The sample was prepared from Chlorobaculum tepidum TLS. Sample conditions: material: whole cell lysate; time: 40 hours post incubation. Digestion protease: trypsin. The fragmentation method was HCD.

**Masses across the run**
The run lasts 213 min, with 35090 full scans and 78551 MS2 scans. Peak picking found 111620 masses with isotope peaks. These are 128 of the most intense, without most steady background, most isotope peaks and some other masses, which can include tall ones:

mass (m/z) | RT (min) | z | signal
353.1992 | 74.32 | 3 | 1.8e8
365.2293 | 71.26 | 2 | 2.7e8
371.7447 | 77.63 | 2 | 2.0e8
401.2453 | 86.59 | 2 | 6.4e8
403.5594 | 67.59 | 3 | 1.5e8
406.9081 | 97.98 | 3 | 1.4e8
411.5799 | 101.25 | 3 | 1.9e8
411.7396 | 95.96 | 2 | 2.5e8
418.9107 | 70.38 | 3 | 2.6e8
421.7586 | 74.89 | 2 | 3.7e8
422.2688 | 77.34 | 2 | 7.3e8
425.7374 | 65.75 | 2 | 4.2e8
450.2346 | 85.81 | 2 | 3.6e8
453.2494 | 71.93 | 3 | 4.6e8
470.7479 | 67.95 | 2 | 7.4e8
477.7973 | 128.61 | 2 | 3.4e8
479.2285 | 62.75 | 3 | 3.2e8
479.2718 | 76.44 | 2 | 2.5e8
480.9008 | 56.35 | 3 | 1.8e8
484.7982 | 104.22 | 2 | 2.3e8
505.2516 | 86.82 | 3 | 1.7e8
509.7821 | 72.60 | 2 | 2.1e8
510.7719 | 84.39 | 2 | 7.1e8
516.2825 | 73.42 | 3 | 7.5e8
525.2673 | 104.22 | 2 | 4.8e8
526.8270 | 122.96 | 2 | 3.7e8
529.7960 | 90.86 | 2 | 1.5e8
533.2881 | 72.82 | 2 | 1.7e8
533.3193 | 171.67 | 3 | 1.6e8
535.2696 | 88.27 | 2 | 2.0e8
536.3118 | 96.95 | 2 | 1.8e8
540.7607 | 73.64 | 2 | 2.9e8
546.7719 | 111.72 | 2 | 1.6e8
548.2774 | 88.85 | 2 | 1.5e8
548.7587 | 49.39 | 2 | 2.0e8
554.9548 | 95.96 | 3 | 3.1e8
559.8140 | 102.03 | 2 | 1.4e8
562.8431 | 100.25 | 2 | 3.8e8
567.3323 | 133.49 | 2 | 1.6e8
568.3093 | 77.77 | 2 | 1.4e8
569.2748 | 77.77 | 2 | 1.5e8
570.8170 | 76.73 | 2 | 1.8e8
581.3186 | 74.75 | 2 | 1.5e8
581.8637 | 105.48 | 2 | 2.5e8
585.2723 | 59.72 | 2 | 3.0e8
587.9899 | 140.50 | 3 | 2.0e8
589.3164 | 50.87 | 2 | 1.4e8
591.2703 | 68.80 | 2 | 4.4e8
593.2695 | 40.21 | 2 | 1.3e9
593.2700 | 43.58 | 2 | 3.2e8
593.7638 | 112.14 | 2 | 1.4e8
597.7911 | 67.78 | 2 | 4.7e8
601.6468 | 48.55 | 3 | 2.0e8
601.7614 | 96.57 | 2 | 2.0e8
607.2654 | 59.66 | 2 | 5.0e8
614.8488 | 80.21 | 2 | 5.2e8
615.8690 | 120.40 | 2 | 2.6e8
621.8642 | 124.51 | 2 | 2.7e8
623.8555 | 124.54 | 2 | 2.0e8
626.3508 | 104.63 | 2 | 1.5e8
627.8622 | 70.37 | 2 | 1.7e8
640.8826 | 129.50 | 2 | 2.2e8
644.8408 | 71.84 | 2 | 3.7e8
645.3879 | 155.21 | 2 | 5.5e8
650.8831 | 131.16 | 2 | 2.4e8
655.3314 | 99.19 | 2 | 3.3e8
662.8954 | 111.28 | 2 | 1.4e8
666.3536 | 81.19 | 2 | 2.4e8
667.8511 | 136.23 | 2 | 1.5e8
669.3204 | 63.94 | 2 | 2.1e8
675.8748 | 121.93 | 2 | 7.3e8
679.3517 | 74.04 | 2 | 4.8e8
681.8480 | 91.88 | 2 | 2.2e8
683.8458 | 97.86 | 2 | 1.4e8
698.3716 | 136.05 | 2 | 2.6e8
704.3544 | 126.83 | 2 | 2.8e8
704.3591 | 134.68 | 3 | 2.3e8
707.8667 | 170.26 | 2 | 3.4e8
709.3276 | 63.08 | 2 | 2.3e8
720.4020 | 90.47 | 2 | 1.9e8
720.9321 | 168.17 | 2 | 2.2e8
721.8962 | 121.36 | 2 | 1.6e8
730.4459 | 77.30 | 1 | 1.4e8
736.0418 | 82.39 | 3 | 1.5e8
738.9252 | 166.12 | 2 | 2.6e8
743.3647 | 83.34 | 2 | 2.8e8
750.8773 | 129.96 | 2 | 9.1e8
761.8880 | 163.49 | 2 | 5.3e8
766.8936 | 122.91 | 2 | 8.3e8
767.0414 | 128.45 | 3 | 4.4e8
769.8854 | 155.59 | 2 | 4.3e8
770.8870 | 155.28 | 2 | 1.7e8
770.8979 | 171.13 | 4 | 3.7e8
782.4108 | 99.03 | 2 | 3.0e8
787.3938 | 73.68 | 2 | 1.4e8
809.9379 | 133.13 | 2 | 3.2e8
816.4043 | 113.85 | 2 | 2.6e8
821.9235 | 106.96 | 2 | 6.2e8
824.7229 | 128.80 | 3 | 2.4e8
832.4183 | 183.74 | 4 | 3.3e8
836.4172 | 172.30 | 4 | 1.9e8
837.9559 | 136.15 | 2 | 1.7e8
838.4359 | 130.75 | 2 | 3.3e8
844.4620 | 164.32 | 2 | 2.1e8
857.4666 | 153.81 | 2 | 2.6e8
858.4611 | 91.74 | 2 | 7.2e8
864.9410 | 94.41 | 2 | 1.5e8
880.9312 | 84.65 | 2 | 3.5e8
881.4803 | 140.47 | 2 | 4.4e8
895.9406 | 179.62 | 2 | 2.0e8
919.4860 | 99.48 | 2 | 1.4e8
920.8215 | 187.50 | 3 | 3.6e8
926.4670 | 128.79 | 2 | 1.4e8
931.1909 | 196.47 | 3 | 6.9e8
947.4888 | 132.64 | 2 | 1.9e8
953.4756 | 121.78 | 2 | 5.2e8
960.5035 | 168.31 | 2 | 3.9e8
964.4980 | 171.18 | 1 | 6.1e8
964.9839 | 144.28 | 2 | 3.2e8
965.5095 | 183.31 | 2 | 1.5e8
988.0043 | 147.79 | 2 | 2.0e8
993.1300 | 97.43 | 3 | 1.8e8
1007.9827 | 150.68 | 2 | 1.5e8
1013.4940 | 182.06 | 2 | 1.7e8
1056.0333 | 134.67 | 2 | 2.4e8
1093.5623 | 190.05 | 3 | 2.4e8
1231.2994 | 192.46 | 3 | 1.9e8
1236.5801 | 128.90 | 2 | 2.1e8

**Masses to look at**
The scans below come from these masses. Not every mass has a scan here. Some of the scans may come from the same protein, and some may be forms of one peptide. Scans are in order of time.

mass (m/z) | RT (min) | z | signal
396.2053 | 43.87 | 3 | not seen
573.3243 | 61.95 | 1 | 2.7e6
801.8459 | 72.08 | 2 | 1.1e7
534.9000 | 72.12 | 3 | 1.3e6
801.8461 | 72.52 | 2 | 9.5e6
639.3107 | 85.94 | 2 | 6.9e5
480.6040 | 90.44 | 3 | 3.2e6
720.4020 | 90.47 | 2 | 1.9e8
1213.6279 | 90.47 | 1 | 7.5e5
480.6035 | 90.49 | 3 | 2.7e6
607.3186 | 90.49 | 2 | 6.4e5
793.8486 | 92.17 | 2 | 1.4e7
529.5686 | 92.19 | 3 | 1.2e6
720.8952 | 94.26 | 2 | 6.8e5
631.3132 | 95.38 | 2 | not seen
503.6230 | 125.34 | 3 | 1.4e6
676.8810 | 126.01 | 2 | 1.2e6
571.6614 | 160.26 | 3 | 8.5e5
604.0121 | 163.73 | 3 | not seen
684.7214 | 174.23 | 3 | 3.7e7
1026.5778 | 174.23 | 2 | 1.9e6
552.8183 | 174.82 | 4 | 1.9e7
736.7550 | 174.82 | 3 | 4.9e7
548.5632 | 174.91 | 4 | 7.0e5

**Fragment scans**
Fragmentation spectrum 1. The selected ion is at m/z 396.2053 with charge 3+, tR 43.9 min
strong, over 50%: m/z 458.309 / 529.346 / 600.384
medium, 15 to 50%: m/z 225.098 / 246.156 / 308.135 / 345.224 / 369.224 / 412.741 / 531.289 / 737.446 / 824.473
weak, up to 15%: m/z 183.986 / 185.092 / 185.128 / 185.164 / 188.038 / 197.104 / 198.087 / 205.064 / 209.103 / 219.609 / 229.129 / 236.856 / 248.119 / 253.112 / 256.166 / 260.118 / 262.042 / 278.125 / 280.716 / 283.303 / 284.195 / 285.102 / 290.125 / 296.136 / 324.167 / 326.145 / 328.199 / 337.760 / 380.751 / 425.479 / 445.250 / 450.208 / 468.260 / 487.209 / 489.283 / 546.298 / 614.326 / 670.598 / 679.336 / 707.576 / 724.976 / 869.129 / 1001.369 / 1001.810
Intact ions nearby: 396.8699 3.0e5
Assigned peaks:
* 246.156 = y2 +AR
* 345.224 = y3 +V
* 458.309 = y4 +L
* 529.346 = y5 +A
* 600.384 = y6 +A
* 737.446 = y7 +H
* 369.224 = y7(2+)
* 824.473 = y8 +S
* 412.741 = y8(2+)
* 229.129 = y2-NH3
* 328.199 = y3-NH3
* 198.087 = b3-CH4SO
* 185.128 = int. AL
* 197.104 = int. SH-CO
* 205.064 = int. GM(ox)
* 209.103 = int. HA
* 225.098 = int. SH
* 256.166 = int. AAL
* 278.125 = int. SHA-H2O
* 284.195 = int. ALV
* 296.136 = int. SHA
* 308.135 = int. TSH-H2O
* 326.145 = int. TSH
Plausible peptides:
  GGM(ox)TSHAALVAR - 98%

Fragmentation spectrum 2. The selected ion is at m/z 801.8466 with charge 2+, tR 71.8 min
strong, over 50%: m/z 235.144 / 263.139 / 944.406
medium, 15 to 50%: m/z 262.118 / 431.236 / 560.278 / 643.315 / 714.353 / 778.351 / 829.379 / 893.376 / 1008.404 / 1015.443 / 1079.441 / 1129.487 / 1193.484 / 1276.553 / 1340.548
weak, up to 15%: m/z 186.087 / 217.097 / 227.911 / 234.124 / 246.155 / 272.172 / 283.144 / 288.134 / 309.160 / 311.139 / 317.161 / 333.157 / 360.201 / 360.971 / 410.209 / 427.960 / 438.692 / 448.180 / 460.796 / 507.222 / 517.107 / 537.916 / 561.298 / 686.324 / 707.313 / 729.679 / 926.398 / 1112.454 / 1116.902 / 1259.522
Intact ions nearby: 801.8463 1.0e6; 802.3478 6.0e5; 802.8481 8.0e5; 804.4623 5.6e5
Assigned peaks:
* 246.155 = y2 +AR
* 360.201 = y3 +N
* 431.236 = y4 +A
* 560.278 = y5 +E
* 707.313 = y6 +M(ox)
* 778.351 = y7 +A
* 893.376 = y8 +D
* 1008.404 = y9 +D
* 1079.441 = y10 +A
* 1193.484 = y11 +N
* 1340.548 = y12 +F
* 263.139 = b2 +VY
* 410.209 = b3 +F
* 643.315 = y6-CH4SO
* 714.353 = y7-CH4SO
* 829.379 = y8-CH4SO
* 944.406 = y9-CH4SO
* 1015.443 = y10-CH4SO
* 1129.487 = y11-CH4SO
* 1276.553 = y12-CH4SO
* 507.222 = b4-NH3
* 235.144 = a2
* 186.087 = int. NA
* 234.124 = int. FN-CO
* 262.118 = int. FN
* 283.144 = int. YF-CO
* 311.139 = int. YF
* 333.157 = int. FNA
* 448.180 = int. FNAD
Plausible peptides:
  VYFNADDAM(ox)EANAR - 99%

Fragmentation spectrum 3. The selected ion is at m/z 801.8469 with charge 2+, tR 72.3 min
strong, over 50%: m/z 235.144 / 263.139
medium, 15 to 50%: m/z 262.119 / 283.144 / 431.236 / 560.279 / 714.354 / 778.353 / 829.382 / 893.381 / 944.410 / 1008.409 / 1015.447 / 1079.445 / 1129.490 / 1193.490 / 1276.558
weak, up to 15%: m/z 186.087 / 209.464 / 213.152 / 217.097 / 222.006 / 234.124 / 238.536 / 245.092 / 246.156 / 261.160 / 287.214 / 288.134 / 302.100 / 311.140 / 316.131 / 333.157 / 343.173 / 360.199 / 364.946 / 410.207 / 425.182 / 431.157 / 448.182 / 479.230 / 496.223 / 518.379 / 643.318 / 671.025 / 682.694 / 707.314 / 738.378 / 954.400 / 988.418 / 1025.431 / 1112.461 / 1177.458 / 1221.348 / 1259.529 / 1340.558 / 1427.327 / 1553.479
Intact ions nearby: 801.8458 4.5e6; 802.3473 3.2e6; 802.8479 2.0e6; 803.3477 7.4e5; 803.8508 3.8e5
The same precursor as scan 2. Recurring here: that scan's y5, y6, y7, y8, y9, y10, y11 and y12.
Assigned peaks:
* 246.156 = y2 +AR
* 360.199 = y3 +N
* 431.236 = y4 +A
* 560.279 = y5 +E
* 707.314 = y6 +M(ox)
* 778.353 = y7 +A
* 893.381 = y8 +D
* 1008.409 = y9 +D
* 1079.445 = y10 +A
* 1193.490 = y11 +N
* 1340.558 = y12 +F
* 263.139 = b2 +VY
* 410.207 = b3 +F
* 343.173 = y3-NH3
* 643.318 = y6-CH4SO
* 714.354 = y7-CH4SO
* 829.382 = y8-CH4SO
* 944.410 = y9-CH4SO
* 1015.447 = y10-CH4SO
* 1129.490 = y11-CH4SO
* 1276.558 = y12-CH4SO
* 235.144 = a2
* 186.087 = int. NA
* 234.124 = int. FN-CO
* 262.119 = int. FN
* 283.144 = int. YF-CO
* 302.100 = int. ADD
* 311.140 = int. YF
* 333.157 = int. FNA
* 425.182 = int. YFN
* 448.182 = int. FNAD
* 496.223 = int. YFNA
Plausible peptides:
  VYFNADDAM(ox)EANAR - 99%

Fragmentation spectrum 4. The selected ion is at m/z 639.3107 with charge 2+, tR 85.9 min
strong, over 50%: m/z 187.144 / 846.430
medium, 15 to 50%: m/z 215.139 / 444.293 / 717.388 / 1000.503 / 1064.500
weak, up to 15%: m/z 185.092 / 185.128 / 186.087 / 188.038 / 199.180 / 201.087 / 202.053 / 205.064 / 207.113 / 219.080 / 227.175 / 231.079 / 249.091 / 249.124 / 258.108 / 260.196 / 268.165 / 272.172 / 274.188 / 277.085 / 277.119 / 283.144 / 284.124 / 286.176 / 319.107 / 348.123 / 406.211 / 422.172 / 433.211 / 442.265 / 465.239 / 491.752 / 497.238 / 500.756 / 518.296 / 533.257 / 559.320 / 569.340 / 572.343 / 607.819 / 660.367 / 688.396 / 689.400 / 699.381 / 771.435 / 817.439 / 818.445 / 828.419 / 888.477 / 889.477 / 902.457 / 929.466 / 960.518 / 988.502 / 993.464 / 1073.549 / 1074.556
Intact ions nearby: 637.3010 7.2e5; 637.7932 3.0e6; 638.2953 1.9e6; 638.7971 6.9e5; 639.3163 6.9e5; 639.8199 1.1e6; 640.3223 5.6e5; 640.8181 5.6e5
Assigned peaks:
* 518.296 = y4
* 688.396 = y6 +GI
* 817.439 = y7 +E
* 888.477 = y8 +A
* 1073.549 = y10 +NA
* 205.064 = b2 +GM(ox)
* 319.107 = b3 +N
Plausible peptides:
  GM(ox)NAAEGILTER - 90%
Likely interfering peptide: TIAM(ox)EGTDGLVR (2+, m/z 639.82): b2 215.139, y2 274.188, b3 286.176, b4 433.211, y4 444.293, y5 559.320, y6 660.367, y7 717.388, y8 846.430, y9 993.464, y10 1064.500

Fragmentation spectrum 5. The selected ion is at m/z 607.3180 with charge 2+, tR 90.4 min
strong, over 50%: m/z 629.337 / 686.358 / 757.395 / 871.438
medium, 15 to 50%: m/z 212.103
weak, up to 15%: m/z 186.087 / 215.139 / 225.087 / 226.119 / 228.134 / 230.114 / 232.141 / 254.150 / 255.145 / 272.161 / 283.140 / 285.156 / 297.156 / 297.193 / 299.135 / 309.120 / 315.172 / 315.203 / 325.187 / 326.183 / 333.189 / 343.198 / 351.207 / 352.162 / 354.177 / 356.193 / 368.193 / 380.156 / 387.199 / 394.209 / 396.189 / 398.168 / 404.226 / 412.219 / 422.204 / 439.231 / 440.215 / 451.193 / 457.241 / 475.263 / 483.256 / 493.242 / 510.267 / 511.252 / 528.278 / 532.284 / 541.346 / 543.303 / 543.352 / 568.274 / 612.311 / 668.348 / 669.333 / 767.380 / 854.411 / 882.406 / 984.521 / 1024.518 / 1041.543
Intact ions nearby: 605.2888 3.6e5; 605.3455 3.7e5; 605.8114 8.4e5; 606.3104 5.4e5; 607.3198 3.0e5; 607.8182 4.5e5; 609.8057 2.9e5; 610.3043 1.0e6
Assigned peaks:
* 232.141 = y2 +GR
* 333.189 = y3 +T
* 404.226 = y4 +A
* 475.263 = y5 +A
* 532.284 = y6 +G
* 629.337 = y7 +P
* 315.172 = y7(2+)
* 686.358 = y8 +G
* 757.395 = y9 +A
* 871.438 = y10 +N
* 984.521 = y11 +L
* 1041.543 = y12 +G
* 230.114 = b3 +ATG
* 343.198 = b4 +L
* 457.241 = b5 +N
* 528.278 = b6 +A
* 387.199 = y4-NH3
* 612.311 = y7-NH3
* 668.348 = y8-H2O
* 669.333 = y8-NH3
* 854.411 = y10-NH3
* 1024.518 = y12-NH3
* 212.103 = b3-H2O
* 325.187 = b4-H2O
* 439.231 = b5-H2O
* 440.215 = b5-NH3
* 510.267 = b6-H2O
* 511.252 = b6-NH3
* 568.274 = b7-NH3
* 315.203 = a4
* 186.087 = int. NA
* 226.119 = int. AGP
* 228.134 = int. LN
* 254.150 = int. TGL-H2O
* 272.161 = int. TGL
* 283.140 = int. AGPG
* 285.156 = int. GLN
* 297.156 = int. PGAA
* 356.193 = int. GLNA
Plausible peptides:
  ATGLNAGPGAATGR - 99%

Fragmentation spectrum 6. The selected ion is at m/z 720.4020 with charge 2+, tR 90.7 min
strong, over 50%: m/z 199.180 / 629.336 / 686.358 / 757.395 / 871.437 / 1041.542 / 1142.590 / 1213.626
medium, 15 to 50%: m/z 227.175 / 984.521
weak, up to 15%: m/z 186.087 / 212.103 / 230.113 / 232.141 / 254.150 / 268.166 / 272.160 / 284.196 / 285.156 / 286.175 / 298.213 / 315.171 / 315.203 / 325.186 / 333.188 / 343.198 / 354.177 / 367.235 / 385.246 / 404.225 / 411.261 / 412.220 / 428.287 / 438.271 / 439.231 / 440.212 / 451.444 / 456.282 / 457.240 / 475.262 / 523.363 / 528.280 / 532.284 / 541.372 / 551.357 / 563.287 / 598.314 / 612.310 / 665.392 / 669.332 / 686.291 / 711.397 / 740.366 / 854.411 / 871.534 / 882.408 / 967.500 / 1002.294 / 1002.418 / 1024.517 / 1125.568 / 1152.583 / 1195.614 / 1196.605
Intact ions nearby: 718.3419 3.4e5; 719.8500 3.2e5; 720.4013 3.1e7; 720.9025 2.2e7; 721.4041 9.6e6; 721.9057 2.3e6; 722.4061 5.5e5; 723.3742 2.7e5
Against scan 5, this peptide measures about 226.17 Da heavier. The two peak together, so the shorter may have broken off the longer in the ion source. Shared peaks include that scan's y5, y6, y7, y8, y9, y10, y11 and y12. Moved by the same mass: scan 5's b3 to 456.282 (b5 here).
Assigned peaks:
* 232.141 = y2 +GR
* 333.188 = y3 +T
* 404.225 = y4 +A
* 475.262 = y5 +A
* 532.284 = y6 +G
* 629.336 = y7 +P
* 686.358 = y8 +G
* 757.395 = y9 +A
* 871.437 = y10 +N
* 984.521 = y11 +L
* 1041.542 = y12 +G
* 1142.590 = y13 +T
* 1213.626 = y14 +A
* 227.175 = b2 +LL
* 298.213 = b3 +A
* 456.282 = b5 +TG
* 612.310 = y7-NH3
* 669.332 = y8-NH3
* 740.366 = y9-NH3
* 854.411 = y10-NH3
* 967.500 = y11-NH3
* 1024.517 = y12-NH3
* 1125.568 = y13-NH3
* 563.287 = y13-NH3(2+)
* 1195.614 = y14-H2O
* 1196.605 = y14-NH3
* 598.314 = y14-H2O(2+)
* 438.271 = b5-H2O
* 551.357 = b6-H2O
* 665.392 = b7-H2O
* 199.180 = a2
* 428.287 = a5
* 711.397 = precursor-H2O(2+)
* 186.087 = int. NA
* 212.103 = int. GPG
* 230.113 = int. ATG
* 254.150 = int. TGL-H2O
* 268.166 = int. LAT-H2O
* 272.160 = int. TGL
* 285.156 = int. GLN
* 286.175 = int. LAT
* 343.198 = int. LATG
Plausible peptides:
  LLATGLNAGPGAATGR - 99%

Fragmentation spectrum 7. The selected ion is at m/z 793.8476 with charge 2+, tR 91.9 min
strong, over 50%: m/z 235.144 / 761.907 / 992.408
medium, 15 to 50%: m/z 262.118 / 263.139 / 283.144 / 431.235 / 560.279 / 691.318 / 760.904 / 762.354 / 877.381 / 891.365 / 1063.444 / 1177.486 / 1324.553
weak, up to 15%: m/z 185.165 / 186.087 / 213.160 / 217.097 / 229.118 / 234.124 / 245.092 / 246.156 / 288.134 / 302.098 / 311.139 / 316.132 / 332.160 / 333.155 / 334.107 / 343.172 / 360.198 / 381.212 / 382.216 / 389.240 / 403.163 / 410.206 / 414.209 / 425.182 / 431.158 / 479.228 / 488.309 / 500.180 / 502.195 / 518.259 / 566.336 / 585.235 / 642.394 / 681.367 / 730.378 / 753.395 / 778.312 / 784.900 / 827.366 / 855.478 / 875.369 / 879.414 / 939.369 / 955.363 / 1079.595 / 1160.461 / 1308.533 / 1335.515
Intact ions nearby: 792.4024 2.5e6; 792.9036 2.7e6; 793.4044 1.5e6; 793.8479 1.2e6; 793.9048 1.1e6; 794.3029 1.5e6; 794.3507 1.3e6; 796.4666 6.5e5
Relative to scan 2, this peptide measures about 16.00 Da lighter. Recurring here: that scan's b2, b3, y2, y3, y4 and y5. Moved by the same mass: that scan's y6 to 691.318, y7 to 762.354, y8 to 877.381, y9 to 992.408, y10 to 1063.444.
Assigned peaks:
* 246.156 = y2 +AR
* 360.198 = y3 +N
* 431.235 = y4 +A
* 560.279 = y5 +E
* 691.318 = y6 +M
* 762.354 = y7 +A
* 877.381 = y8 +D
* 992.408 = y9 +D
* 1063.444 = y10 +A
* 1177.486 = y11 +N
* 1324.553 = y12 +F
* 263.139 = b2 +VY
* 410.206 = b3 +F
* 343.172 = y3-NH3
* 414.209 = y4-NH3
* 1160.461 = y11-NH3
* 235.144 = a2
* 186.087 = int. NA
* 234.124 = int. FN-CO
* 262.118 = int. FN
* 283.144 = int. YF-CO
* 302.098 = int. ADD
* 311.139 = int. YF
* 333.155 = int. FNA
* 403.163 = int. AMEA
* 425.182 = int. YFN
Plausible peptides:
  VYFNADDAMEANAR - 99%

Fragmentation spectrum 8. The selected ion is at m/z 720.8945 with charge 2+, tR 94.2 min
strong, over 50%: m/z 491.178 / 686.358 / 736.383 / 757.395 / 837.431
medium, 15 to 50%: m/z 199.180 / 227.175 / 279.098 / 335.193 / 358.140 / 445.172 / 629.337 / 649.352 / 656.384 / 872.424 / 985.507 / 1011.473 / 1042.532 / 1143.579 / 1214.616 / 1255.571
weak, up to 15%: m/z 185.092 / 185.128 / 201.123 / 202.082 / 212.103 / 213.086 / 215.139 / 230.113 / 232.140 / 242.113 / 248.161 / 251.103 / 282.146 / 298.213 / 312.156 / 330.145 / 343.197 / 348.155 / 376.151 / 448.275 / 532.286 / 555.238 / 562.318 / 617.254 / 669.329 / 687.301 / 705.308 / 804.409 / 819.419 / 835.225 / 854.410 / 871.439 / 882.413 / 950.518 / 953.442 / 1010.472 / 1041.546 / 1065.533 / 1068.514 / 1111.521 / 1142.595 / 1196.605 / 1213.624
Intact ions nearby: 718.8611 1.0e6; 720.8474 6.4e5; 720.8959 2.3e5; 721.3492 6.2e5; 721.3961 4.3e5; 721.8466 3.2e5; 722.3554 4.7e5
Relative to scan 6, the neutral mass is about 0.98 Da heavier. Recurring here: scan 6's b2, b3, y2, y6, y7, y8 and y9. Moved by the same mass: that scan's y10 to 872.424, y11 to 985.507, y12 to 1042.532, y13 to 1143.579, y14 to 1214.616.
Assigned peaks:
* 232.140 = y2 +GR
* 532.286 = y6
* 629.337 = y7 +P
* 686.358 = y8 +G
* 757.395 = y9 +A
* 872.424 = y10 +N(deam)
* 985.507 = y11 +L
* 1042.532 = y12 +G
* 1143.579 = y13 +T
* 1214.616 = y14 +A
* 227.175 = b2 +LL
* 298.213 = b3 +A
* 669.329 = y8-NH3
* 854.410 = y10-H2O
* 1196.605 = y14-H2O
* 199.180 = a2
* 212.103 = int. GPG
* 230.113 = int. ATG
* 343.197 = int. LATG
Plausible peptides:
  LLATGLN(deam)AGPGAATGR - 98%

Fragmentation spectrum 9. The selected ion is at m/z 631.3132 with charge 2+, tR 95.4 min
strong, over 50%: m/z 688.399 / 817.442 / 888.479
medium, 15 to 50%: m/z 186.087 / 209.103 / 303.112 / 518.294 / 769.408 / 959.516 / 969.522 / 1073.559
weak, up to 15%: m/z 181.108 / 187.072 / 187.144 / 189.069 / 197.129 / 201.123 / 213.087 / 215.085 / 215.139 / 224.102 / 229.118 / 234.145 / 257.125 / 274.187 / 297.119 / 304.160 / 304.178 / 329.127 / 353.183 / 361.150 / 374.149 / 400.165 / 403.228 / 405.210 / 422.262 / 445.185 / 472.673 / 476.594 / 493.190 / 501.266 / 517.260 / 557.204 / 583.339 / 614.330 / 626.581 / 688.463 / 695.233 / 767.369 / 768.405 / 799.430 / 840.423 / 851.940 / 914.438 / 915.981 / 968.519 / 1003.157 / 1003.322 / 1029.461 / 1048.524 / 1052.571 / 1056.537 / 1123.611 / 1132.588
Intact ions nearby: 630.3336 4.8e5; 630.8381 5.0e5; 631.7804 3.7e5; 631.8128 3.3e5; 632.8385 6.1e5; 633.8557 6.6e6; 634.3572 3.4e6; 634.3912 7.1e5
Compared with scan 4, the neutral mass is about 15.99 Da lighter. Shared peaks include that scan's y4, y6, y7, y8 and y10. Shifted by that mass: that scan's b2 to 189.069, b3 to 303.112.
Assigned peaks:
* 304.160 = y2 +ER
* 405.210 = y3 +T
* 518.294 = y4 +L
* 688.399 = y6 +GI
* 817.442 = y7 +E
* 888.479 = y8 +A
* 959.516 = y9 +A
* 1073.559 = y10 +N
* 189.069 = b2 +GM
* 303.112 = b3 +N
* 374.149 = b4 +A
* 445.185 = b5 +A
* 501.266 = y4-NH3
* 799.430 = y7-H2O
* 1056.537 = y10-NH3
* 557.204 = b6-NH3
* 186.087 = int. NA
* 187.072 = int. EG
* 187.144 = int. LT-CO
* 197.129 = int. LT-H2O
* 215.139 = int. LT
* 257.125 = int. NAA
Plausible peptides:
  GMNAAEGILTER - 99%

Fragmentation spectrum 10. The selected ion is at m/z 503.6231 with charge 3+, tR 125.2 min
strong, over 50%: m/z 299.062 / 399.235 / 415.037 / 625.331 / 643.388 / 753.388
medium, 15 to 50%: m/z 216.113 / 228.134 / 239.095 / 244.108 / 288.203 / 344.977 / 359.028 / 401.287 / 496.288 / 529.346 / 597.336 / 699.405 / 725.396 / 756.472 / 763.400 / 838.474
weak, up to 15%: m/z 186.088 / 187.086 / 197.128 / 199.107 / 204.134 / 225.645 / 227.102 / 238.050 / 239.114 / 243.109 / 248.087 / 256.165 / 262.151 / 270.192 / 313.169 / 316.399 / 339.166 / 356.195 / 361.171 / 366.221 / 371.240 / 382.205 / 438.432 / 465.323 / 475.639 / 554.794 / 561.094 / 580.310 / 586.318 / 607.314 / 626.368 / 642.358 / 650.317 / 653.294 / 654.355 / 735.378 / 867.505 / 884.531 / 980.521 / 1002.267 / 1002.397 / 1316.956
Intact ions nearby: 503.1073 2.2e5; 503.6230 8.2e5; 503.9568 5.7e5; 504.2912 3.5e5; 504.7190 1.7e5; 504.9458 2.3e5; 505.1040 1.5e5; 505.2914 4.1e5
Assigned peaks:
* 288.203 = y2 +LR
* 401.287 = y3 +L
* 529.346 = y4 +Q
* 643.388 = y5 +N
* 756.472 = y6 +L
* 884.531 = y7 +Q
* 270.192 = b2 +RI
* 399.235 = b3 +E
* 496.288 = b4 +P
* 625.331 = b5 +E
* 313.169 = b5(2+)
* 753.388 = b6 +Q
* 980.521 = b8 +LN
* 554.794 = b9(2+) +Q
* 626.368 = y5-NH3
* 867.505 = y7-NH3
* 382.205 = b3-NH3
* 607.314 = b5-H2O
* 735.378 = b6-H2O
* 371.240 = a3
* 597.336 = a5
* 725.396 = a6
* 199.107 = int. EP-CO
* 227.102 = int. EP
* 228.134 = int. LN
* 243.109 = int. NQ
* 356.195 = int. QLN
Plausible peptides:
  RIEPEQLNQLLR - 99%

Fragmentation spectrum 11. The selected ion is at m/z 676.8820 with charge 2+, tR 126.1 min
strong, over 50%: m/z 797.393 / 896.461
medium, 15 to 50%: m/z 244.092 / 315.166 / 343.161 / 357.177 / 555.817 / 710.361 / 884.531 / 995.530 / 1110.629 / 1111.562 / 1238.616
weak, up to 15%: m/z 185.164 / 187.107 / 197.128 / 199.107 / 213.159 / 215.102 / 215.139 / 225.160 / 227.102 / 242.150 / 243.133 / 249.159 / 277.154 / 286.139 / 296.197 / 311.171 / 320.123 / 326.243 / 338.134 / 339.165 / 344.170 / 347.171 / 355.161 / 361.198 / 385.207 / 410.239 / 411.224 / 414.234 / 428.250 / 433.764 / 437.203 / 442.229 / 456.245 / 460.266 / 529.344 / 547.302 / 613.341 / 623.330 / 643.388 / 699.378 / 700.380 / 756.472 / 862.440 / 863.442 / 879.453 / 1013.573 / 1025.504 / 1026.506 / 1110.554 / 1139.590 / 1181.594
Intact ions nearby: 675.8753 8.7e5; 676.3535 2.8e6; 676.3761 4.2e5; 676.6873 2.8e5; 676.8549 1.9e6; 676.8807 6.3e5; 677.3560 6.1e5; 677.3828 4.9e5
Compared with scan 10, this peptide measures about 156.10 Da lighter. Recurring here: scan 10's y4, y5, y6 and y7. Moved by the same mass: that scan's b3 to 243.133 (b2 here).
Assigned peaks:
* 529.344 = y4
* 643.388 = y5 +N
* 756.472 = y6 +L
* 884.531 = y7 +Q
* 1013.573 = y8 +E
* 1110.629 = y9 +P
* 555.817 = y9(2+)
* 243.133 = b2 +IE
* 547.302 = y9-NH3(2+)
* 215.139 = a2
Plausible peptides:
  IEPEQLNQLLR - 99%

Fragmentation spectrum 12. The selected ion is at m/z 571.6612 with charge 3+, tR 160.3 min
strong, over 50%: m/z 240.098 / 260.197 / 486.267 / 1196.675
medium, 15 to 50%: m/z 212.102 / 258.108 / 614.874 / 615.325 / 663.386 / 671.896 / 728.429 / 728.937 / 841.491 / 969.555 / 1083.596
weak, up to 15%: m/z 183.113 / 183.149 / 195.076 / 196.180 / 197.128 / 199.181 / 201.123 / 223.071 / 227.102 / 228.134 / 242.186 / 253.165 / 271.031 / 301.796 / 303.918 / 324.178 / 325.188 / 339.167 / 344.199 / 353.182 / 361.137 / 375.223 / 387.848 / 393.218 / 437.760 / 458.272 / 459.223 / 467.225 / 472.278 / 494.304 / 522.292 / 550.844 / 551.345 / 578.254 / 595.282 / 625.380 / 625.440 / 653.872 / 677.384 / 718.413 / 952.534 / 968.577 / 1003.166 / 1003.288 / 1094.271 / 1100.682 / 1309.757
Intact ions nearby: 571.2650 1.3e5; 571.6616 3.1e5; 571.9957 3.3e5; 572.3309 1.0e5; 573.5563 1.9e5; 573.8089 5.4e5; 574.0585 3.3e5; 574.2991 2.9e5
Assigned peaks:
* 260.197 = y2 +LK
* 375.223 = y3 +D
* 522.292 = y4 +F
* 718.413 = y6 +PV
* 437.760 = y7(2+) +R
* 494.304 = y8(2+) +L
* 1100.682 = y9 +L
* 550.844 = y9(2+)
* 614.874 = y10(2+) +Q
* 671.896 = y11(2+) +N
* 258.108 = b2 +EQ
* 242.186 = y2-H2O
* 663.386 = y11-NH3(2+)
* 240.098 = b2-H2O
* 353.182 = b3-H2O
* 467.225 = b4-H2O
* 595.282 = b5-H2O
* 197.128 = int. PV
* 228.134 = int. LN
* 344.199 = int. PVF
* 459.223 = int. PVFD
* 551.345 = y9(2+) 13C
Plausible peptides:
  EQLNQLLRPVFDLK - 99%

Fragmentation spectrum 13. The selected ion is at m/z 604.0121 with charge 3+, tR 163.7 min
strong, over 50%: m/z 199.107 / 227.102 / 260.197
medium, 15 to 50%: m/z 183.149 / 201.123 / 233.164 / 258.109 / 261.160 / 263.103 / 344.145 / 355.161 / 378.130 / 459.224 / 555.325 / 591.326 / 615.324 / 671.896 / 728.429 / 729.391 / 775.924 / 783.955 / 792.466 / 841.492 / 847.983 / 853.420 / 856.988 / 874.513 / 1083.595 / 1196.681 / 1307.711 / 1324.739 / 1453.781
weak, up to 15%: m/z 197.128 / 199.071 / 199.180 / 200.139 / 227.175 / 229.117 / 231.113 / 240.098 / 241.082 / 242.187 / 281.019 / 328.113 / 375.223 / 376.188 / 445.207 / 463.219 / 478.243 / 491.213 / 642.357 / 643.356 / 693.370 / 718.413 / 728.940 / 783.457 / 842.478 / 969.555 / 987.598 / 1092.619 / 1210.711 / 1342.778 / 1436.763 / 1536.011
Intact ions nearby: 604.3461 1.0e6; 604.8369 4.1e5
Compared with scan 12, the neutral mass is about 97.05 Da heavier. Shared peaks include that scan's y2, y3, y6 and y11(2+). Shifted by that mass: that scan's b2 to 355.161 (b3 here).
Assigned peaks:
* 260.197 = y2 +LK
* 375.223 = y3 +D
* 718.413 = y6 +PVF
* 874.513 = y7 +R
* 987.598 = y8 +L
* 1342.778 = y11 +NQL
* 671.896 = y11(2+)
* 792.466 = y13(2+) +QL
* 856.988 = y14(2+) +E
* 227.102 = b2 +PE
* 355.161 = b3 +Q
* 1092.619 = b9
* 775.924 = b13(2+)
* 242.187 = y2-H2O
* 783.457 = y13-H2O(2+)
* 783.955 = y13-NH3(2+)
* 847.983 = y14-H2O(2+)
* 199.107 = a2
* 376.188 = int. FDL
* 459.224 = int. PVFD
Plausible peptides:
  PEQLNQLLRPVFDLK - 99%

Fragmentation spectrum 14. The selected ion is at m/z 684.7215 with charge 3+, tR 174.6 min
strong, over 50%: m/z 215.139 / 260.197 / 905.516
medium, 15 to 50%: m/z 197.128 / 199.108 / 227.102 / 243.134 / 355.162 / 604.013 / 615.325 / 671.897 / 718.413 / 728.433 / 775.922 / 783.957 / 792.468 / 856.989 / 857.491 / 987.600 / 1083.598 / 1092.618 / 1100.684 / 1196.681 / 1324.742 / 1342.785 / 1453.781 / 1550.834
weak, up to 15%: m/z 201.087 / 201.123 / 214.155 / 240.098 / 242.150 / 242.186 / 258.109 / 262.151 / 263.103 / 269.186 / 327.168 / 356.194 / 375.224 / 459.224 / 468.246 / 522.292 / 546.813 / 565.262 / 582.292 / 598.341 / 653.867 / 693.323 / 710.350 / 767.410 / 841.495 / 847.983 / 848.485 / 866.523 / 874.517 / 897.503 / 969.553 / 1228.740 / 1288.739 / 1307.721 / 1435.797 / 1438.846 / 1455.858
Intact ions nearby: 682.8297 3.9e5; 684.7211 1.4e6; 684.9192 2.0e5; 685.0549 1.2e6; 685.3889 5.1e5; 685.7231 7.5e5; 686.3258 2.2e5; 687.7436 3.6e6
Relative to scan 13, this peptide measures about 242.13 Da heavier. Shared peaks include scan 13's y3, y6, y7, y8, y11, y11(2+), y13(2+) and y14(2+).
Assigned peaks:
* 260.197 = y2 +LK
* 375.224 = y3 +D
* 522.292 = y4 +F
* 718.413 = y6 +PV
* 874.517 = y7 +R
* 987.600 = y8 +L
* 1100.684 = y9 +L
* 1228.740 = y10 +Q
* 1342.785 = y11 +N
* 671.897 = y11(2+)
* 1455.858 = y12 +L
* 728.433 = y12(2+)
* 792.468 = y13(2+) +Q
* 856.989 = y14(2+) +E
* 905.516 = y15(2+) +P
* 604.013 = y15(3+)
* 243.134 = b2 +IE
* 242.186 = y2-H2O
* 857.491 = y7-NH3
* 1438.846 = y12-NH3
* 783.957 = y13-NH3(2+)
* 847.983 = y14-H2O(2+)
* 215.139 = a2
* 197.128 = int. PV
* 199.108 = int. EP-CO
* 214.155 = int. QL-CO
* 227.102 = int. EP
* 240.098 = int. EQ-H2O
* 242.150 = int. QL
* 258.109 = int. EQ
* 263.103 = int. FD
* 355.162 = int. PEQ
* 356.194 = int. QLN
* 459.224 = int. PVFD
* 468.246 = int. PEQL
* 582.292 = int. PEQLN
* 710.350 = int. PEQLNQ
* 848.485 = y14-H2O(2+) 13C
Plausible peptides:
  IEPEQLNQLLRPVFDLK - 99%

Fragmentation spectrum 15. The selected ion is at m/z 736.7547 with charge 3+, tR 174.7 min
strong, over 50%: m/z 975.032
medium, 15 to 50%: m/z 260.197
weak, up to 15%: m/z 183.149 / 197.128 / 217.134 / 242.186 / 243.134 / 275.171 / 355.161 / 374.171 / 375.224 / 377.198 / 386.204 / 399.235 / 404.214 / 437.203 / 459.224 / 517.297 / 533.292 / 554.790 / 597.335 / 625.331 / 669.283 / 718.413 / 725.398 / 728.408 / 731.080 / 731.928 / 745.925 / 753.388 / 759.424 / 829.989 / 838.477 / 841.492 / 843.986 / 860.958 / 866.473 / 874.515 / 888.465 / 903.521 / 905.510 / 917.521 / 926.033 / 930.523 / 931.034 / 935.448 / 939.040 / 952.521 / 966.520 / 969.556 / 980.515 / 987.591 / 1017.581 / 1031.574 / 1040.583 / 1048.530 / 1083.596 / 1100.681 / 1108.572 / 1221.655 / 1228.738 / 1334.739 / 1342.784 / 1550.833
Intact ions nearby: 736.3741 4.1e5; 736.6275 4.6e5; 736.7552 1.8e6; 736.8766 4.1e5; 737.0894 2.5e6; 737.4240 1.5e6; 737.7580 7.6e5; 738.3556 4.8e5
Compared with scan 14, the neutral mass is about 156.10 Da heavier. Recurring here: scan 14's y3, y6, y7, y8, y9, y10, y11 and y15(2+). Moved by the same mass: scan 14's b2 to 399.235 (b3 here).
Assigned peaks:
* 260.197 = y2 +LK
* 375.224 = y3 +D
* 718.413 = y6 +PVF
* 874.515 = y7 +R
* 987.591 = y8 +L
* 1100.681 = y9 +L
* 1228.738 = y10 +Q
* 1342.784 = y11 +N
* 905.510 = y15(2+)
* 399.235 = b3 +RIE
* 625.331 = b5 +PE
* 753.388 = b6 +Q
* 377.198 = b6(2+)
* 866.473 = b7 +L
* 980.515 = b8 +N
* 1108.572 = b9 +Q
* 554.790 = b9(2+)
* 1221.655 = b10 +L
* 1334.739 = b11 +L
* 745.925 = b12(2+) +R
* 843.986 = b14(2+) +PV
* 917.521 = b15(2+) +F
* 975.032 = b16(2+) +D
* 1031.574 = b17(2+) +L
* 242.186 = y2-H2O
* 1017.581 = y17-H2O(2+)
* 966.520 = b16-NH3(2+)
* 597.335 = a5
* 725.398 = a6
* 838.477 = a7
* 952.521 = a8
* 731.080 = precursor-NH3(3+)
* 197.128 = int. PV
* 243.134 = int. IE
* 355.161 = int. PEQ
* 459.224 = int. PVFD
Plausible peptides:
  RIEPEQLNQLLRPVFDLK - 99%

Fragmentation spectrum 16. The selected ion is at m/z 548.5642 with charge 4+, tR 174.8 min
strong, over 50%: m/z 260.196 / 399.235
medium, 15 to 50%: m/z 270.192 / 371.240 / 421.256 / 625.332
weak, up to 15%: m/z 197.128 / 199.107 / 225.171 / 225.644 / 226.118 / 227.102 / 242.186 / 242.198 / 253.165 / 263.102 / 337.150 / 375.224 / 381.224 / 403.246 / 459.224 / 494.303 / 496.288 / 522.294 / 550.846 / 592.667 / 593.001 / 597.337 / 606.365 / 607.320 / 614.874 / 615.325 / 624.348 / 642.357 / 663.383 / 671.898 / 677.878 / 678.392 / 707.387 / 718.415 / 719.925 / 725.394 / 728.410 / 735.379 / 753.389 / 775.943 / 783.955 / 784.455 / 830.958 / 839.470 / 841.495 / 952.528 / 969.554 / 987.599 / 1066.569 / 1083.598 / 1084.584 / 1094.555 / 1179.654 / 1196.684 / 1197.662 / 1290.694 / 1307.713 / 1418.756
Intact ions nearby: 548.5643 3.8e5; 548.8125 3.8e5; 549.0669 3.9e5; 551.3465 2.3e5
Assigned peaks:
* 260.196 = y2 +LK
* 375.224 = y3 +D
* 522.294 = y4 +F
* 718.415 = y6 +PV
* 987.599 = y8 +LR
* 494.303 = y8(2+)
* 550.846 = y9(2+) +L
* 614.874 = y10(2+) +Q
* 663.383 = y11(2+) +N(-nh3)
* 719.925 = y12(2+) +L
* 783.955 = y13(2+) +Q
* 270.192 = b2 +RI
* 399.235 = b3 +E
* 496.288 = b4 +P
* 625.332 = b5 +E
* 753.389 = b6 +Q
* 242.186 = y2-H2O
* 606.365 = y10-NH3(2+)
* 839.470 = y14-H2O(2+)
* 253.165 = b2-NH3
* 381.224 = b3-H2O
* 607.320 = b5-H2O
* 735.379 = b6-H2O
* 728.410 = b12-H2O(2+)
* 242.198 = a2
* 371.240 = a3
* 597.337 = a5
* 725.394 = a6
* 197.128 = int. PV
* 199.107 = int. EP-CO
* 227.102 = int. EP
* 263.102 = int. FD
* 459.224 = int. PVFD
* 784.455 = y13(2+) 13C
Plausible peptides:
  RIEPEQLN(-nh3)QLLRPVFDLK - 30%
  RIEPEQLNQ(-nh3)LLRPVFDLK - 5%
These differ only in where the modification sits.

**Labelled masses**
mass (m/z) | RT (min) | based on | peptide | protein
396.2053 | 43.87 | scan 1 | GGM(ox)TSHAALVAR | ppd
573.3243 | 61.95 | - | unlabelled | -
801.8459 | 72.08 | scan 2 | VYFNADDAM(ox)EANAR | ppd
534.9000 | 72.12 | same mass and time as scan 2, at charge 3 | VYFNADDAM(ox)EANAR | ppd
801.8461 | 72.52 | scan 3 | VYFNADDAM(ox)EANAR | ppd
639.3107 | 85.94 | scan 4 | GM(ox)NAAEGILTER | ppd
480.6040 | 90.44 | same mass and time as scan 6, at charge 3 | LLATGLNAGPGAATGR | ppd
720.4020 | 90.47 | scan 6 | LLATGLNAGPGAATGR | ppd
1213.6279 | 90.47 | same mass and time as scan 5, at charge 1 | ATGLNAGPGAATGR | ppd
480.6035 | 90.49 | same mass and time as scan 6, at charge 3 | LLATGLNAGPGAATGR | ppd
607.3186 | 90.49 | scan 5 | ATGLNAGPGAATGR | ppd
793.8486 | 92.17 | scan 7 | VYFNADDAMEANAR | ppd
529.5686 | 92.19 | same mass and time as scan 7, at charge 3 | VYFNADDAMEANAR | ppd
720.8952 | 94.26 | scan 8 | LLATGLN(deam)AGPGAATGR | ppd
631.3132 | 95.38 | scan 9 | GMNAAEGILTER | ppd
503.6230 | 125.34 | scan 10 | RIEPEQLNQLLR | ppd
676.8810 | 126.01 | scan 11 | IEPEQLNQLLR | ppd
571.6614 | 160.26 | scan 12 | EQLNQLLRPVFDLK | ppd
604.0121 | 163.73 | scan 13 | PEQLNQLLRPVFDLK | ppd
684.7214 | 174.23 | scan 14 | IEPEQLNQLLRPVFDLK | ppd
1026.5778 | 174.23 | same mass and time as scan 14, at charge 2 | IEPEQLNQLLRPVFDLK | ppd
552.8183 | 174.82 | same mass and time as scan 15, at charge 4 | RIEPEQLNQLLRPVFDLK | ppd
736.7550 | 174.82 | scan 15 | RIEPEQLNQLLRPVFDLK | ppd
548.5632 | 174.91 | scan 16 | RIEPEQLN(-nh3)QLLRPVFDLK (only a guess) | ppd, if the peptide is right

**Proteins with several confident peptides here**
- Scans 1, 2, 3, 4, 5, 6, 7, 8, 9, 10, 11, 12, 13, 14 and 15: 11 peptides of Pyruvate, phosphate dikinase (ppd, Q8KBV0). These scans cover residues 389-406, 417-446 and 464-487 of its 915 residues. Scan 16 may belong here too.